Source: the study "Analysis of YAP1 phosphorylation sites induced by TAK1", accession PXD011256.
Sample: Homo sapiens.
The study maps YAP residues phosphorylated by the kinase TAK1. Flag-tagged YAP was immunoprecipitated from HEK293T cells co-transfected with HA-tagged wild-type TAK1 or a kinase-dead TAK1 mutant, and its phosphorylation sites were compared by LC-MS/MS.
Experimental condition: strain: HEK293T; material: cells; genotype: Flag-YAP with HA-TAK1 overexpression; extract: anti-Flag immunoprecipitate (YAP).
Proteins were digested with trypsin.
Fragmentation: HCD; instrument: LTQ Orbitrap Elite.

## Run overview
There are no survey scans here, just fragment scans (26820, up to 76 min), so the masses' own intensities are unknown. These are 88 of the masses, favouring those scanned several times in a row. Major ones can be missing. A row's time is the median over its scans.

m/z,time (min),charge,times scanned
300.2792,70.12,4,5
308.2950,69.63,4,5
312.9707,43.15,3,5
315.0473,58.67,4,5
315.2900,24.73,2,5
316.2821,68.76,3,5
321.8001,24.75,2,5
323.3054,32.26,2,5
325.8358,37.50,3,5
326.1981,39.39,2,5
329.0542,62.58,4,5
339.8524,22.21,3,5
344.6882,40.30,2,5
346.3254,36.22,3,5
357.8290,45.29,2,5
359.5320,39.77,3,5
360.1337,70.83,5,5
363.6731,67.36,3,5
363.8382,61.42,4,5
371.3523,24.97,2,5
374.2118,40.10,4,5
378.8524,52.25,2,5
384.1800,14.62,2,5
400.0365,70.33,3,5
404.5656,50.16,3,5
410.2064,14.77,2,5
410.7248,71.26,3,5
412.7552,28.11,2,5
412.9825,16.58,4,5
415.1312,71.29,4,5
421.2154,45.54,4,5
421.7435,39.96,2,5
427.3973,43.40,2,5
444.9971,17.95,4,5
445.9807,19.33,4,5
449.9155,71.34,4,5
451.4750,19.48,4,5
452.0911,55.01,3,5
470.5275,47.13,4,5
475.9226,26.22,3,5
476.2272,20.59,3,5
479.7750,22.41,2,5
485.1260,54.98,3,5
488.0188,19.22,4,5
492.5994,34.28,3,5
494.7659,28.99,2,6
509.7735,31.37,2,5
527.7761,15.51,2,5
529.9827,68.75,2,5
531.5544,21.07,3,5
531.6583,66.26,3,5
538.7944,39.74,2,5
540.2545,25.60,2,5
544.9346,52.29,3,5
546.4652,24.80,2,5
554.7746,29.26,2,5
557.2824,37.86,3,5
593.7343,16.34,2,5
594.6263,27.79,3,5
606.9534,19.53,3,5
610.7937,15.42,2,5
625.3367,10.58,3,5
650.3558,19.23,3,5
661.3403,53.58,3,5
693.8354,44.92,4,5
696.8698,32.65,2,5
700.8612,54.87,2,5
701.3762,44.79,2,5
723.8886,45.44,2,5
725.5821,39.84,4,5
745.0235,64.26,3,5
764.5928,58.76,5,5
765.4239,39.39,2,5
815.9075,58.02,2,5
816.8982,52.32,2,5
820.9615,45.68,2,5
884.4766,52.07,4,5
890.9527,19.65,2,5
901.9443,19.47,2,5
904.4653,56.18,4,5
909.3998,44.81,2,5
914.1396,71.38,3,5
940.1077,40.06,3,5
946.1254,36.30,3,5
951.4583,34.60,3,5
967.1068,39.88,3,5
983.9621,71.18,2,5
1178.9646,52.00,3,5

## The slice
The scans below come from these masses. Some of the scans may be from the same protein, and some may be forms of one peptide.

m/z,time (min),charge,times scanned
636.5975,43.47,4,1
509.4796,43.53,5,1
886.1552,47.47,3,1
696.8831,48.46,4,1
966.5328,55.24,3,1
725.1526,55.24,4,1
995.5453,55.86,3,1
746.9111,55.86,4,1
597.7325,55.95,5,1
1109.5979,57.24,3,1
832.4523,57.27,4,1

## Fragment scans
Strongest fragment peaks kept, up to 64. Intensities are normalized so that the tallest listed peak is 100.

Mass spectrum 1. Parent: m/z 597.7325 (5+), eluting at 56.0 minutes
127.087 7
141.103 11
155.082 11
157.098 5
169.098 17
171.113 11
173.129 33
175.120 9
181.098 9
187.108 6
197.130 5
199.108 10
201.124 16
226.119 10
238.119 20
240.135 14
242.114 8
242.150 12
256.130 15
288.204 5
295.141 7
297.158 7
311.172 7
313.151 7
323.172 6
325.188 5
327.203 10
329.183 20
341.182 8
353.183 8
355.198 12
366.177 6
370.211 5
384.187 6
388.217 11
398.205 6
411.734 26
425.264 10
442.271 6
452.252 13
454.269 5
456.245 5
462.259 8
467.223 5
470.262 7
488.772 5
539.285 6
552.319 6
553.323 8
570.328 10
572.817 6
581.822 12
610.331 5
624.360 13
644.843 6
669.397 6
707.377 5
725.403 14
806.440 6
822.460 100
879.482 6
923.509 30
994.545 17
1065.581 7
Proposed sequence: SLQLGAVSPGTLTPTGVVSGPAATPTAQHLR [near certain, 99%]
Peak labels:
127.087 7 int. PG-CO
141.103 11 int. PA-CO
155.082 11 int. PG
157.098 5 int. GV
169.098 17 int. PA
171.113 11 int. LG
173.129 33 a2
175.120 9 y1
181.098 9 int. TP-H2O
187.108 6 int. VS
197.130 5 n/a
199.108 10 int. TP
201.124 16 b2
226.119 10 int. GPA
238.119 20 int. PGT-H2O
240.135 14 int. PAA
242.114 8 int. SPG
242.150 12 int. LQ
256.130 15 int. PGT
288.204 5 y2
295.141 7 n/a
297.158 7 int. GPAA
311.172 7 b3-H2O
313.151 7 int. SGPA
323.172 6 n/a
325.188 5 n/a
327.203 10 n/a
329.183 20 b3
341.182 8 int. VSPG
353.183 8 n/a
355.198 12 int. AVSP
366.177 6 n/a
370.211 5 int. QLGA
384.187 6 n/a
388.217 11 y11^3
398.205 6 int. PTAQ
411.734 26 y7^2
425.264 10 y3
442.271 6 b4
452.252 13 n/a
454.269 5 int. PTGVV
456.245 5 n/a
462.259 8 y8^2
467.223 5 n/a
470.262 7 int. PGTLT
488.772 5 y9-H2O^2
539.285 6 int. PAATPT
552.319 6 b6-H2O
553.323 8 y4
570.328 10 b6
572.817 6 y11-H2O^2
581.822 12 y11^2
610.331 5 y12^2
624.360 13 y5
644.843 6 y13-H2O^2
669.397 6 b7
707.377 5 n/a
725.403 14 y6
806.440 6 n/a
822.460 100 y7
879.482 6 n/a
923.509 30 y8
994.545 17 y9
1065.581 7 y10

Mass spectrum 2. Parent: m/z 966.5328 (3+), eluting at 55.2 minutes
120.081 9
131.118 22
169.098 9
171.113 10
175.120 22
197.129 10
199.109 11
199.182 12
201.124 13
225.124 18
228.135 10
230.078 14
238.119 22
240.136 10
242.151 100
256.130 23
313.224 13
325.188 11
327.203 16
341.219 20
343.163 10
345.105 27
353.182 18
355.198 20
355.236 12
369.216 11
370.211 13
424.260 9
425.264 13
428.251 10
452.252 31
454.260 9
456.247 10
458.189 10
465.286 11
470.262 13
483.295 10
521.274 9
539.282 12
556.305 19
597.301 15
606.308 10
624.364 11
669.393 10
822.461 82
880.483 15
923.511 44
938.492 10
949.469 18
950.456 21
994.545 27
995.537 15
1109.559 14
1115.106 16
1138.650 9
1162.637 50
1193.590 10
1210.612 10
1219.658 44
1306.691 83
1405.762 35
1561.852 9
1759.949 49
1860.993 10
Against scan 1, this peptide measures about 87.05 Da lighter. The peaks in common include scan 1's y1, y3, y5, y7, y8 and y9.
Proposed sequence: LQLGAVSPGTLTPTGVVSGPAATPTAQHLR [near certain, 99%]
Peak labels:
120.081 9 n/a
131.118 22 n/a
169.098 9 int. PA
171.113 10 int. LG
175.120 22 y1
197.129 10 n/a
199.109 11 int. TP
199.182 12 n/a
201.124 13 n/a
225.124 18 b2-NH3
228.135 10 int. GAV
230.078 14 n/a
238.119 22 int. PGT-H2O
240.136 10 int. PAA
242.151 100 b2
256.130 23 int. PGT
313.224 13 n/a
325.188 11 n/a
327.203 16 n/a
341.219 20 int. LGAV
343.163 10 int. SPGT
345.105 27 n/a
353.182 18 n/a
355.198 20 int. AVSP
355.236 12 b3
369.216 11 int. PGTL
370.211 13 int. QLGA
424.260 9 n/a
425.264 13 y3
428.251 10 n/a
452.252 31 n/a
454.260 9 n/a
456.247 10 n/a
458.189 10 n/a
465.286 11 b5-H2O
470.262 13 int. PGTLT
483.295 10 b5
521.274 9 n/a
539.282 12 int. PAATPT
556.305 19 n/a
597.301 15 n/a
606.308 10 n/a
624.364 11 y5
669.393 10 b7
822.461 82 y7
880.483 15 y18^2
923.511 44 y8
938.492 10 n/a
949.469 18 n/a
950.456 21 n/a
994.545 27 y9
995.537 15 n/a
1109.559 14 n/a
1115.106 16 y23^2
1138.650 9 b12
1162.637 50 y11
1193.590 10 n/a
1210.612 10 n/a
1219.658 44 y12
1306.691 83 y13
1405.762 35 y14
1561.852 9 y16
1759.949 49 y18
1860.993 10 y19

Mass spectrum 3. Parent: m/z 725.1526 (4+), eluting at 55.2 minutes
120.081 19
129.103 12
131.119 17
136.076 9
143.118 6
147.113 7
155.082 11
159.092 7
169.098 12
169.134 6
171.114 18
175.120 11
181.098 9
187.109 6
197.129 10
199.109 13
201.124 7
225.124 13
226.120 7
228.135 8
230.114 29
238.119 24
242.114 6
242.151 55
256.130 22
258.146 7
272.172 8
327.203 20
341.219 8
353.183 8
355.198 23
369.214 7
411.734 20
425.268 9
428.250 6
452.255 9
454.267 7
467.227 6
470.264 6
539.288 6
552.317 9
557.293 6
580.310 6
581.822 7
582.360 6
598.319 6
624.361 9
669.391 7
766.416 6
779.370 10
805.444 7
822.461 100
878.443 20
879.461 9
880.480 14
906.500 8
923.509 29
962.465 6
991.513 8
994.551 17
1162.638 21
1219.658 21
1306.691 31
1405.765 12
Same neutral mass as scan 2, in a different charge state and at about the same time. The peaks in common include scan 2's y7, y8, y9, y11, y12, y13, y14 and y18^2.
Proposed sequence: LQLGAVSPGTLTPTGVVSGPAATPTAQHLR [very likely, 90%]
Peak labels:
120.081 19 n/a
129.103 12 n/a
131.119 17 n/a
136.076 9 n/a
143.118 6 int. LG-CO
147.113 7 n/a
155.082 11 int. PG
159.092 7 n/a
169.098 12 int. PA
169.134 6 n/a
171.114 18 int. LG
175.120 11 y1
181.098 9 int. TP-H2O
187.109 6 int. VS
197.129 10 n/a
199.109 13 int. TP
201.124 7 n/a
225.124 13 b2-NH3
226.120 7 int. GPA
228.135 8 int. GAV
230.114 29 n/a
238.119 24 int. PGT-H2O
242.114 6 int. SPG
242.151 55 b2
256.130 22 int. PGT
258.146 7 int. AVS
272.172 8 n/a
327.203 20 n/a
341.219 8 int. LGAV
353.183 8 n/a
355.198 23 int. AVSP
369.214 7 int. PGTL
411.734 20 y7^2
425.268 9 y3
428.250 6 n/a
452.255 9 n/a
454.267 7 int. PTGVV
467.227 6 n/a
470.264 6 int. PGTLT
539.288 6 int. PAATPT
552.317 9 n/a
557.293 6 n/a
580.310 6 n/a
581.822 7 y11^2
582.360 6 b6
598.319 6 n/a
624.361 9 y5
669.391 7 b7
766.416 6 n/a
779.370 10 n/a
805.444 7 n/a
822.461 100 y7
878.443 20 n/a
879.461 9 n/a
880.480 14 y18^2
906.500 8 b10-H2O
923.509 29 y8
962.465 6 n/a
991.513 8 n/a
994.551 17 y9
1162.638 21 y11
1219.658 21 y12
1306.691 31 y13
1405.765 12 y14

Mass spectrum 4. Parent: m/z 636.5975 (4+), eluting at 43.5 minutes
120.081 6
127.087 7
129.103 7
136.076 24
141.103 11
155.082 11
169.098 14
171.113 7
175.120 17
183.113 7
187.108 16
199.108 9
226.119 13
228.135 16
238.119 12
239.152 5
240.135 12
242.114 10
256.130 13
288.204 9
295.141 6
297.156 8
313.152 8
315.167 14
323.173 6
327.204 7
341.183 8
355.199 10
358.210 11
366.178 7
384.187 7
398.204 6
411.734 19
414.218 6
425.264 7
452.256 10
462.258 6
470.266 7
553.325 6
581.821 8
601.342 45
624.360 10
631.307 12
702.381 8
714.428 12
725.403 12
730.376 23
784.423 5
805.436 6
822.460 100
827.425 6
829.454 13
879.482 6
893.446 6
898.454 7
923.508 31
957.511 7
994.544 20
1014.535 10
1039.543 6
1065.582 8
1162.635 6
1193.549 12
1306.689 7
Against scan 2, the neutral mass is about 354.22 Da lighter. Recurring here: that scan's y1, y3, y5, y7, y8, y9, y11 and y13. Moved by the same mass: that scan's b12 to 784.423 (b9 here).
Proposed sequence: GAVSPGTLTPTGVVSGPAATPTAQHLR [near certain, 99%]
Peak labels:
120.081 6 n/a
127.087 7 int. PG-CO
129.103 7 n/a
136.076 24 n/a
141.103 11 int. PA-CO
155.082 11 int. PG
169.098 14 int. PA
171.113 7 int. AV
175.120 17 y1
183.113 7 n/a
187.108 16 int. VS
199.108 9 int. TP
226.119 13 int. GPA
228.135 16 b3
238.119 12 int. PGT-H2O
239.152 5 n/a
240.135 12 int. PAA
242.114 10 int. SPG
256.130 13 int. PGT
288.204 9 y2
295.141 6 n/a
297.156 8 b4-H2O
313.152 8 int. SGPA
315.167 14 b4
323.173 6 n/a
327.204 7 n/a
341.183 8 int. VSPG
355.199 10 int. AVSP
358.210 11 n/a
366.178 7 n/a
384.187 7 n/a
398.204 6 int. PTAQ
411.734 19 y7^2
414.218 6 n/a
425.264 7 y3
452.256 10 n/a
462.258 6 y8^2
470.266 7 n/a
553.325 6 y4
581.821 8 y11^2
601.342 45 n/a
624.360 10 y5
631.307 12 n/a
702.381 8 n/a
714.428 12 n/a
725.403 12 y6
730.376 23 n/a
784.423 5 b9
805.436 6 y7-NH3
822.460 100 y7
827.425 6 n/a
829.454 13 y26^3
879.482 6 n/a
893.446 6 n/a
898.454 7 n/a
923.508 31 y8
957.511 7 n/a
994.544 20 y9
1014.535 10 n/a
1039.543 6 b12
1065.582 8 y10
1162.635 6 y11
1193.549 12 n/a
1306.689 7 y13

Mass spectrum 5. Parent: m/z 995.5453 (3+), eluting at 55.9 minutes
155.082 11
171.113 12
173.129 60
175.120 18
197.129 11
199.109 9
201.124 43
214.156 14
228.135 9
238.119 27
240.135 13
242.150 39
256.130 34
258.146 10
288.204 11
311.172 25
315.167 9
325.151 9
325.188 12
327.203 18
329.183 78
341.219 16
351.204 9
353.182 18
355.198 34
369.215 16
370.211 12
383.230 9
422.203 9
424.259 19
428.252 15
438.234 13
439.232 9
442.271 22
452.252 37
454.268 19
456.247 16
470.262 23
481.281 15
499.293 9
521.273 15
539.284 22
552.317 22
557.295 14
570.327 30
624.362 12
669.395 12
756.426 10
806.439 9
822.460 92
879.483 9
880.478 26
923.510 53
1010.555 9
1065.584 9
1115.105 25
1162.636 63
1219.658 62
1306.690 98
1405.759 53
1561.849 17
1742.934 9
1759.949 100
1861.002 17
Same neutral mass as scan 1, at another charge and at about the same time. Recurring here: scan 1's b6, b7, y1, y2, y5, y7, y8 and y10.
Proposed sequence: SLQLGAVSPGTLTPTGVVSGPAATPTAQHLR [near certain, 99%]
Peak labels:
155.082 11 int. PG
171.113 12 int. LG
173.129 60 a2
175.120 18 y1
197.129 11 n/a
199.109 9 int. TP
201.124 43 b2
214.156 14 int. LQ-CO
228.135 9 int. GAV
238.119 27 int. PGT-H2O
240.135 13 int. PAA
242.150 39 int. LQ
256.130 34 int. PGT
258.146 10 int. AVS
288.204 11 y2
311.172 25 b3-H2O
315.167 9 int. GAVS
325.151 9 n/a
325.188 12 n/a
327.203 18 n/a
329.183 78 b3
341.219 16 int. LGAV
351.204 9 n/a
353.182 18 n/a
355.198 34 int. AVSP
369.215 16 int. PGTL
370.211 12 int. QLGA
383.230 9 n/a
422.203 9 n/a
424.259 19 b4-H2O
428.252 15 n/a
438.234 13 int. PAATP
439.232 9 n/a
442.271 22 b4
452.252 37 n/a
454.268 19 int. PTGVV
456.247 16 n/a
470.262 23 int. PGTLT
481.281 15 b5-H2O
499.293 9 b5
521.273 15 n/a
539.284 22 int. PAATPT
552.317 22 b6-H2O
557.295 14 n/a
570.327 30 b6
624.362 12 y5
669.395 12 b7
756.426 10 b8
806.439 9 n/a
822.460 92 y7
879.483 9 n/a
880.478 26 y18^2
923.510 53 y8
1010.555 9 n/a
1065.584 9 y10
1115.105 25 y23^2
1162.636 63 y11
1219.658 62 y12
1306.690 98 y13
1405.759 53 y14
1561.849 17 y16
1742.934 9 y18-NH3
1759.949 100 y18
1861.002 17 y19

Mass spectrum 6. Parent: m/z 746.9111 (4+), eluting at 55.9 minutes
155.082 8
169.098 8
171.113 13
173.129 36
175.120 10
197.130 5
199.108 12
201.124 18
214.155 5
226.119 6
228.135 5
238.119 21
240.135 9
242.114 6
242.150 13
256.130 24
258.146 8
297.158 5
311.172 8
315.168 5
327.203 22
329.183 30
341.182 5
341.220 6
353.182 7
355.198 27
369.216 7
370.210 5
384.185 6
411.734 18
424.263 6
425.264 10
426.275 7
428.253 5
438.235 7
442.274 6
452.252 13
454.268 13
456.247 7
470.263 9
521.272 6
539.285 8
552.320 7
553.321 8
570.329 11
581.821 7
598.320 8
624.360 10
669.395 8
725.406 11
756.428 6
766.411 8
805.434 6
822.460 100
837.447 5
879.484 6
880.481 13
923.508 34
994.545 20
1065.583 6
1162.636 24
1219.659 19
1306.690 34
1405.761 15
The same neutral mass as scan 5, at another charge and at about the same time. Recurring here: scan 5's y7, y8, y10, y11, y12, y13, y14 and y18^2.
Proposed sequence: SLQLGAVSPGTLTPTGVVSGPAATPTAQHLR [near certain, 99%]
Peak labels:
155.082 8 int. PG
169.098 8 int. PA
171.113 13 int. LG
173.129 36 a2
175.120 10 y1
197.130 5 n/a
199.108 12 int. TP
201.124 18 b2
214.155 5 int. LQ-CO
226.119 6 int. GPA
228.135 5 int. GAV
238.119 21 int. PGT-H2O
240.135 9 int. PAA
242.114 6 int. SPG
242.150 13 int. LQ
256.130 24 int. PGT
258.146 8 int. AVS
297.158 5 int. GPAA
311.172 8 b3-H2O
315.168 5 int. GAVS
327.203 22 n/a
329.183 30 b3
341.182 5 int. VSPG
341.220 6 int. LGAV
353.182 7 n/a
355.198 27 int. AVSP
369.216 7 int. PGTL
370.210 5 int. QLGA
384.185 6 n/a
411.734 18 y7^2
424.263 6 n/a
425.264 10 y3
426.275 7 n/a
428.253 5 n/a
438.235 7 int. PAATP
442.274 6 n/a
452.252 13 n/a
454.268 13 int. PTGVV
456.247 7 n/a
470.263 9 int. PGTLT
521.272 6 n/a
539.285 8 int. PAATPT
552.320 7 b6-H2O
553.321 8 y4
570.329 11 b6
581.821 7 y11^2
598.320 8 n/a
624.360 10 y5
669.395 8 b7
725.406 11 y6
756.428 6 b8
766.411 8 n/a
805.434 6 y7-NH3
822.460 100 y7
837.447 5 n/a
879.484 6 n/a
880.481 13 y18^2
923.508 34 y8
994.545 20 y9
1065.583 6 y10
1162.636 24 y11
1219.659 19 y12
1306.690 34 y13
1405.761 15 y14

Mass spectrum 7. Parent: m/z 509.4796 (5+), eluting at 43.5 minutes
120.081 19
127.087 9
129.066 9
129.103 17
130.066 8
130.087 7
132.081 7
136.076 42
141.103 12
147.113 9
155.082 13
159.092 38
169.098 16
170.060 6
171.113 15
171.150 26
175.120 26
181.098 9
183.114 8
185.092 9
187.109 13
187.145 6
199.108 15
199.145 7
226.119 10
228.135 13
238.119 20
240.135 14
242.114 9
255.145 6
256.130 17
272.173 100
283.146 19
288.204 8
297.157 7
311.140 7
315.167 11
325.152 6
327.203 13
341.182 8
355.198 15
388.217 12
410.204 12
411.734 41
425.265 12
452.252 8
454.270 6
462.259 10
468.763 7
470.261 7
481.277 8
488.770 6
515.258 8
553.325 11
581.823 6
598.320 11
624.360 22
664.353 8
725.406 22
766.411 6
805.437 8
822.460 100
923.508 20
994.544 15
Same neutral mass as scan 4, in a different charge state and at about the same time. The peaks in common include that scan's y5, y6, y7, y7^2, y8, y8^2, y9 and y11^2.
Proposed sequence: GAVSPGTLTPTGVVSGPAATPTAQHLR [near certain, 99%]
Peak labels:
120.081 19 n/a
127.087 9 n/a
129.066 9 b2
129.103 17 n/a
130.066 8 n/a
130.087 7 n/a
132.081 7 n/a
136.076 42 n/a
141.103 12 n/a
147.113 9 n/a
155.082 13 n/a
159.092 38 n/a
169.098 16 n/a
170.060 6 n/a
171.113 15 n/a
171.150 26 n/a
175.120 26 y1
181.098 9 n/a
183.114 8 n/a
185.092 9 n/a
187.109 13 n/a
187.145 6 n/a
199.108 15 n/a
199.145 7 n/a
226.119 10 int. GPA
228.135 13 b3
238.119 20 int. PGT-H2O
240.135 14 int. PAA
242.114 9 int. SPG
255.145 6 n/a
256.130 17 int. PGT
272.173 100 n/a
283.146 19 n/a
288.204 8 y2
297.157 7 b4-H2O
311.140 7 n/a
315.167 11 b4
325.152 6 n/a
327.203 13 n/a
341.182 8 int. VSPG
355.198 15 int. AVSP
388.217 12 y11^3
410.204 12 n/a
411.734 41 y7^2
425.265 12 y3
452.252 8 n/a
454.270 6 int. PTGVV
462.259 10 y8^2
468.763 7 n/a
470.261 7 int. PGTLT
481.277 8 n/a
488.770 6 y9-H2O^2
515.258 8 n/a
553.325 11 y4
581.823 6 y11^2
598.320 11 n/a
624.360 22 y5
664.353 8 n/a
725.406 22 y6
766.411 6 b9-H2O
805.437 8 y7-NH3
822.460 100 y7
923.508 20 y8
994.544 15 y9

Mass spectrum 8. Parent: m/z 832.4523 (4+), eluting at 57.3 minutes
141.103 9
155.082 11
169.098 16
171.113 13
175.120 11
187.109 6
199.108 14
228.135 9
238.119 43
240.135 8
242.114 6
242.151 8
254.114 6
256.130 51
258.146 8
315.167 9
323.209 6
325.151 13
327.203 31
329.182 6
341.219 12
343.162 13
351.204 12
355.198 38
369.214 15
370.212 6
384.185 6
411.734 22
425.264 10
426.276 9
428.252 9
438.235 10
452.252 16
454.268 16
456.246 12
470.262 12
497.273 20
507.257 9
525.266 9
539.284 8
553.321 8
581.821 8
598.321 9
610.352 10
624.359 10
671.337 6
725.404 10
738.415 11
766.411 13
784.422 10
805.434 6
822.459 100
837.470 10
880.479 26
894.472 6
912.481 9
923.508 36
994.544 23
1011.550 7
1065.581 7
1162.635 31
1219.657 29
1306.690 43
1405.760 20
Compared with scan 1, the neutral mass is about 342.15 Da heavier. The peaks in common include scan 1's y5, y6, y7, y7^2, y8, y9, y10 and y11^2. Shifted by that mass: scan 1's b3 to 671.337 (b7 here), b4 to 784.422 (b8 here), b6 to 912.481 (b10 here), b7 to 1011.550 (b11 here).
Proposed sequence: SSPASLQLGAVSPGTLTPTGVVSGPAATPTAQHLR [very likely, 95%] / SSPALSQLGAVSPGTLTPTGVVSGPAATPTAQHLR [long shot, 5%]
Peak labels for the first candidate:
141.103 9 int. PA-CO
155.082 11 int. PG
169.098 16 int. PA
171.113 13 int. LG
175.120 11 y1
187.109 6 int. VS
199.108 14 int. TP
228.135 9 int. GAV
238.119 43 int. SPA-H2O
240.135 8 int. PAA
242.114 6 int. SPG
242.151 8 int. LQ
254.114 6 b3-H2O
256.130 51 int. SPA
258.146 8 int. AVS
315.167 9 a4
323.209 6 n/a
325.151 13 b4-H2O
327.203 31 n/a
329.182 6 int. SLQ
341.219 12 int. LGAV
343.162 13 b4
351.204 12 n/a
355.198 38 int. AVSP
369.214 15 int. PASL
370.212 6 int. QLGA
384.185 6 n/a
411.734 22 y7^2
425.264 10 y3
426.276 9 n/a
428.252 9 n/a
438.235 10 int. PAATP
452.252 16 n/a
454.268 16 int. PTGVV
456.246 12 n/a
470.262 12 int. PGTLT
497.273 20 int. PASLQ
507.257 9 n/a
525.266 9 b6-H2O
539.284 8 int. PAATPT
553.321 8 y4
581.821 8 y11^2
598.321 9 n/a
610.352 10 n/a
624.359 10 y5
671.337 6 b7
725.404 10 y6
738.415 11 n/a
766.411 13 b8-H2O
784.422 10 b8
805.434 6 y7-NH3
822.459 100 y7
837.470 10 n/a
880.479 26 y18^2
894.472 6 b10-H2O
912.481 9 b10
923.508 36 y8
994.544 23 y9
1011.550 7 b11
1065.581 7 y10
1162.635 31 y11
1219.657 29 y12
1306.690 43 y13
1405.760 20 y14

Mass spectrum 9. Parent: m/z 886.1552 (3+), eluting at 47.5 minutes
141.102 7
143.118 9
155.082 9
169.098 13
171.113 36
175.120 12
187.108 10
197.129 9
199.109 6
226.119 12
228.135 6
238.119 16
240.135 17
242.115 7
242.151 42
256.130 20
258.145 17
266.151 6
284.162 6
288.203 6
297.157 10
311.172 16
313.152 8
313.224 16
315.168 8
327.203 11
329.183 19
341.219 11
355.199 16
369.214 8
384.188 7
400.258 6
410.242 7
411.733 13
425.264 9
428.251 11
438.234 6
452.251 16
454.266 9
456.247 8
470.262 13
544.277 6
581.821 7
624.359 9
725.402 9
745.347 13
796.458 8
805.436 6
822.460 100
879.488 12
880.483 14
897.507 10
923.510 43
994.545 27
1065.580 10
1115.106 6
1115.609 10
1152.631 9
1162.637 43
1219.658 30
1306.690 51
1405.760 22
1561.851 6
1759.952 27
Relative to scan 7, this peptide measures about 113.08 Da heavier. Shared peaks include scan 7's y2, y3, y5, y6, y7, y7^2, y8 and y11^2. Moved by the same mass: scan 7's b2 to 242.151 (b3 here), b3 to 341.219 (b4 here), b4 to 428.251 (b5 here).
Proposed sequence: LGAVSPGTLTPTGVVSGPAATPTAQHLR [near certain, 99%]
Peak labels:
141.102 7 int. PA-CO
143.118 9 a2
155.082 9 int. PG
169.098 13 int. PA
171.113 36 b2
175.120 12 y1
187.108 10 int. VS
197.129 9 n/a
199.109 6 int. TP
226.119 12 int. GPA
228.135 6 int. GAV
238.119 16 int. PGT-H2O
240.135 17 int. PAA
242.115 7 int. SPG
242.151 42 b3
256.130 20 int. PGT
258.145 17 int. AVS
266.151 6 int. VSP-H2O
284.162 6 int. VSP
288.203 6 y2
297.157 10 int. GPAA
311.172 16 n/a
313.152 8 int. SGPA
313.224 16 a4
315.168 8 int. GAVS
327.203 11 n/a
329.183 19 n/a
341.219 11 b4
355.199 16 int. AVSP
369.214 8 int. PGTL
384.188 7 n/a
400.258 6 a5
410.242 7 b5-H2O
411.733 13 y7^2
425.264 9 y3
428.251 11 b5
438.234 6 int. PAATP
452.251 16 n/a
454.266 9 int. PTGVV
456.247 8 n/a
470.262 13 int. PGTLT
544.277 6 n/a
581.821 7 y11^2
624.359 9 y5
725.402 9 y6
745.347 13 n/a
796.458 8 b9
805.436 6 y7-NH3
822.460 100 y7
879.488 12 b10-H2O
880.483 14 y18^2
897.507 10 b10
923.510 43 y8
994.545 27 n/a
1065.580 10 y10
1115.106 6 y23^2
1115.609 10 y23^2+i
1152.631 9 b13
1162.637 43 y11
1219.658 30 y12
1306.690 51 y13
1405.760 22 y14
1561.851 6 y16
1759.952 27 y18

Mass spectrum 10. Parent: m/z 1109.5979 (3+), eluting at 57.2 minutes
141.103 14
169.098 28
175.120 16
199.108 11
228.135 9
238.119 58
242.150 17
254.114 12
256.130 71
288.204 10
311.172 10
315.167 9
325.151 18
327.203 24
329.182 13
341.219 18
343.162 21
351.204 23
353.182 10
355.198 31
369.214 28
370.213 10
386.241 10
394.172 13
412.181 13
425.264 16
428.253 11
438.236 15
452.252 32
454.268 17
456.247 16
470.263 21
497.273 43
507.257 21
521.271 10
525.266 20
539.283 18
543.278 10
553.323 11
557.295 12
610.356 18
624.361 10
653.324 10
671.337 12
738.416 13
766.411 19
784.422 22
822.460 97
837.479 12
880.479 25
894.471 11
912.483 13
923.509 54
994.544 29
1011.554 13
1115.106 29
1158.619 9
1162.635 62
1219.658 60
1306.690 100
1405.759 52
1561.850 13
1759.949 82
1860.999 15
Same neutral mass as scan 8, in a different charge state and at about the same time. Shared peaks include that scan's y7, y8, y9, y11, y12, y13, y14 and y18^2.
Proposed sequence: SSPASLQLGAVSPGTLTPTGVVSGPAATPTAQHLR [near certain, 98%]
Peak labels:
141.103 14 int. PA-CO
169.098 28 int. PA
175.120 16 y1
199.108 11 int. TP
228.135 9 int. GAV
238.119 58 int. SPA-H2O
242.150 17 int. LQ
254.114 12 b3-H2O
256.130 71 int. SPA
288.204 10 y2
311.172 10 int. SLQ-H2O
315.167 9 a4
325.151 18 b4-H2O
327.203 24 n/a
329.182 13 int. SLQ
341.219 18 int. LGAV
343.162 21 b4
351.204 23 n/a
353.182 10 n/a
355.198 31 int. AVSP
369.214 28 int. PASL
370.213 10 int. QLGA
386.241 10 n/a
394.172 13 n/a
412.181 13 b5-H2O
425.264 16 y3
428.253 11 n/a
438.236 15 int. PAATP
452.252 32 n/a
454.268 17 int. PTGVV
456.247 16 n/a
470.263 21 int. PGTLT
497.273 43 int. PASLQ
507.257 21 n/a
521.271 10 n/a
525.266 20 b6-H2O
539.283 18 int. PAATPT
543.278 10 b6
553.323 11 y4
557.295 12 n/a
610.356 18 int. PASLQL
624.361 10 y5
653.324 10 b7-H2O
671.337 12 b7
738.416 13 n/a
766.411 19 b8-H2O
784.422 22 b8
822.460 97 y7
837.479 12 n/a
880.479 25 y18^2
894.471 11 b10-H2O
912.483 13 b10
923.509 54 y8
994.544 29 y9
1011.554 13 b11
1115.106 29 y23^2
1158.619 9 y24^2
1162.635 62 y11
1219.658 60 y12
1306.690 100 y13
1405.759 52 y14
1561.850 13 y16
1759.949 82 y18
1860.999 15 y19

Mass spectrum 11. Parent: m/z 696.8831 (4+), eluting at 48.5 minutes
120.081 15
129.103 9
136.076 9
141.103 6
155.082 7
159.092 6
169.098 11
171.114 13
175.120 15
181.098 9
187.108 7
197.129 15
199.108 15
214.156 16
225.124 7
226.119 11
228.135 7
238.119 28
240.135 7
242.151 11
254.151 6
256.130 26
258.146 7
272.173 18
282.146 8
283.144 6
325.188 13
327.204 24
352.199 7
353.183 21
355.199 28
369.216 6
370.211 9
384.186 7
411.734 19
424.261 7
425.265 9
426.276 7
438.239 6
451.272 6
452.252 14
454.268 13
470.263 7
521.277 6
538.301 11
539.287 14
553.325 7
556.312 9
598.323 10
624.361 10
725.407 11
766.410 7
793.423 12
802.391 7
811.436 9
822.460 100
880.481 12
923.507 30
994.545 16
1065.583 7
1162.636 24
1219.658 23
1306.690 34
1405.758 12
Relative to scan 2, this peptide measures about 113.07 Da lighter. Shared peaks include scan 2's y7, y8, y9, y11, y12, y13, y14 and y18^2. Moved by the same mass: that scan's b7 to 556.312 (b6 here).
Proposed sequence: QLGAVSPGTLTPTGVVSGPAATPTAQHLR [near certain, 99%]
Peak labels:
120.081 15 n/a
129.103 9 n/a
136.076 9 n/a
141.103 6 int. PA-CO
155.082 7 int. PG
159.092 6 n/a
169.098 11 int. PA
171.114 13 int. LG
175.120 15 y1
181.098 9 int. TP-H2O
187.108 7 int. VS
197.129 15 n/a
199.108 15 int. TP
214.156 16 a2
225.124 7 b2-NH3
226.119 11 int. GPA
228.135 7 int. GAV
238.119 28 int. PGT-H2O
240.135 7 int. PAA
242.151 11 b2
254.151 6 n/a
256.130 26 int. PGT
258.146 7 int. AVS
272.173 18 n/a
282.146 8 b3-NH3
283.144 6 n/a
325.188 13 n/a
327.204 24 n/a
352.199 7 b4-H2O
353.183 21 b4-NH3
355.199 28 int. AVSP
369.216 6 int. PGTL
370.211 9 b4
384.186 7 n/a
411.734 19 y7^2
424.261 7 n/a
425.265 9 y3
426.276 7 n/a
438.239 6 int. PAATP
451.272 6 b5-H2O
452.252 14 b5-NH3
454.268 13 int. PTGVV
470.263 7 int. PGTLT
521.277 6 n/a
538.301 11 b6-H2O
539.287 14 b6-NH3
553.325 7 y4
556.312 9 b6
598.323 10 n/a
624.361 10 y5
725.407 11 y6
766.410 7 n/a
793.423 12 b9-H2O
802.391 7 n/a
811.436 9 b9
822.460 100 y7
880.481 12 y18^2
923.507 30 y8
994.545 16 y9
1065.583 7 y10
1162.636 24 y11
1219.658 23 y12
1306.690 34 y13
1405.758 12 y14

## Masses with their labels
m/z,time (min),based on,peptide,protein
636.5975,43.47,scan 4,GAVSPGTLTPTGVVSGPAATPTAQHLR,YAP1
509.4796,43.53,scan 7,GAVSPGTLTPTGVVSGPAATPTAQHLR,YAP1
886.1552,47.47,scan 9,LGAVSPGTLTPTGVVSGPAATPTAQHLR,YAP1
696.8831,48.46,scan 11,QLGAVSPGTLTPTGVVSGPAATPTAQHLR,YAP1
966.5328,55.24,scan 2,LQLGAVSPGTLTPTGVVSGPAATPTAQHLR,YAP1
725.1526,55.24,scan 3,LQLGAVSPGTLTPTGVVSGPAATPTAQHLR,YAP1
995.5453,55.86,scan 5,SLQLGAVSPGTLTPTGVVSGPAATPTAQHLR,YAP1
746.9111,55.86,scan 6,SLQLGAVSPGTLTPTGVVSGPAATPTAQHLR,YAP1
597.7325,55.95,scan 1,SLQLGAVSPGTLTPTGVVSGPAATPTAQHLR,YAP1
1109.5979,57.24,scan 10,SSPASLQLGAVSPGTLTPTGVVSGPAATPTAQHLR,YAP1
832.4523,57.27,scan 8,SSPASLQLGAVSPGTLTPTGVVSGPAATPTAQHLR,YAP1

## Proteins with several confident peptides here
- Scans 1, 2, 3, 4, 5, 6, 7, 8, 9, 10 and 11: 6 peptides of Transcriptional coactivator YAP1 (YAP1, P46937). These scans cover residues 127-161 of its 504 residues.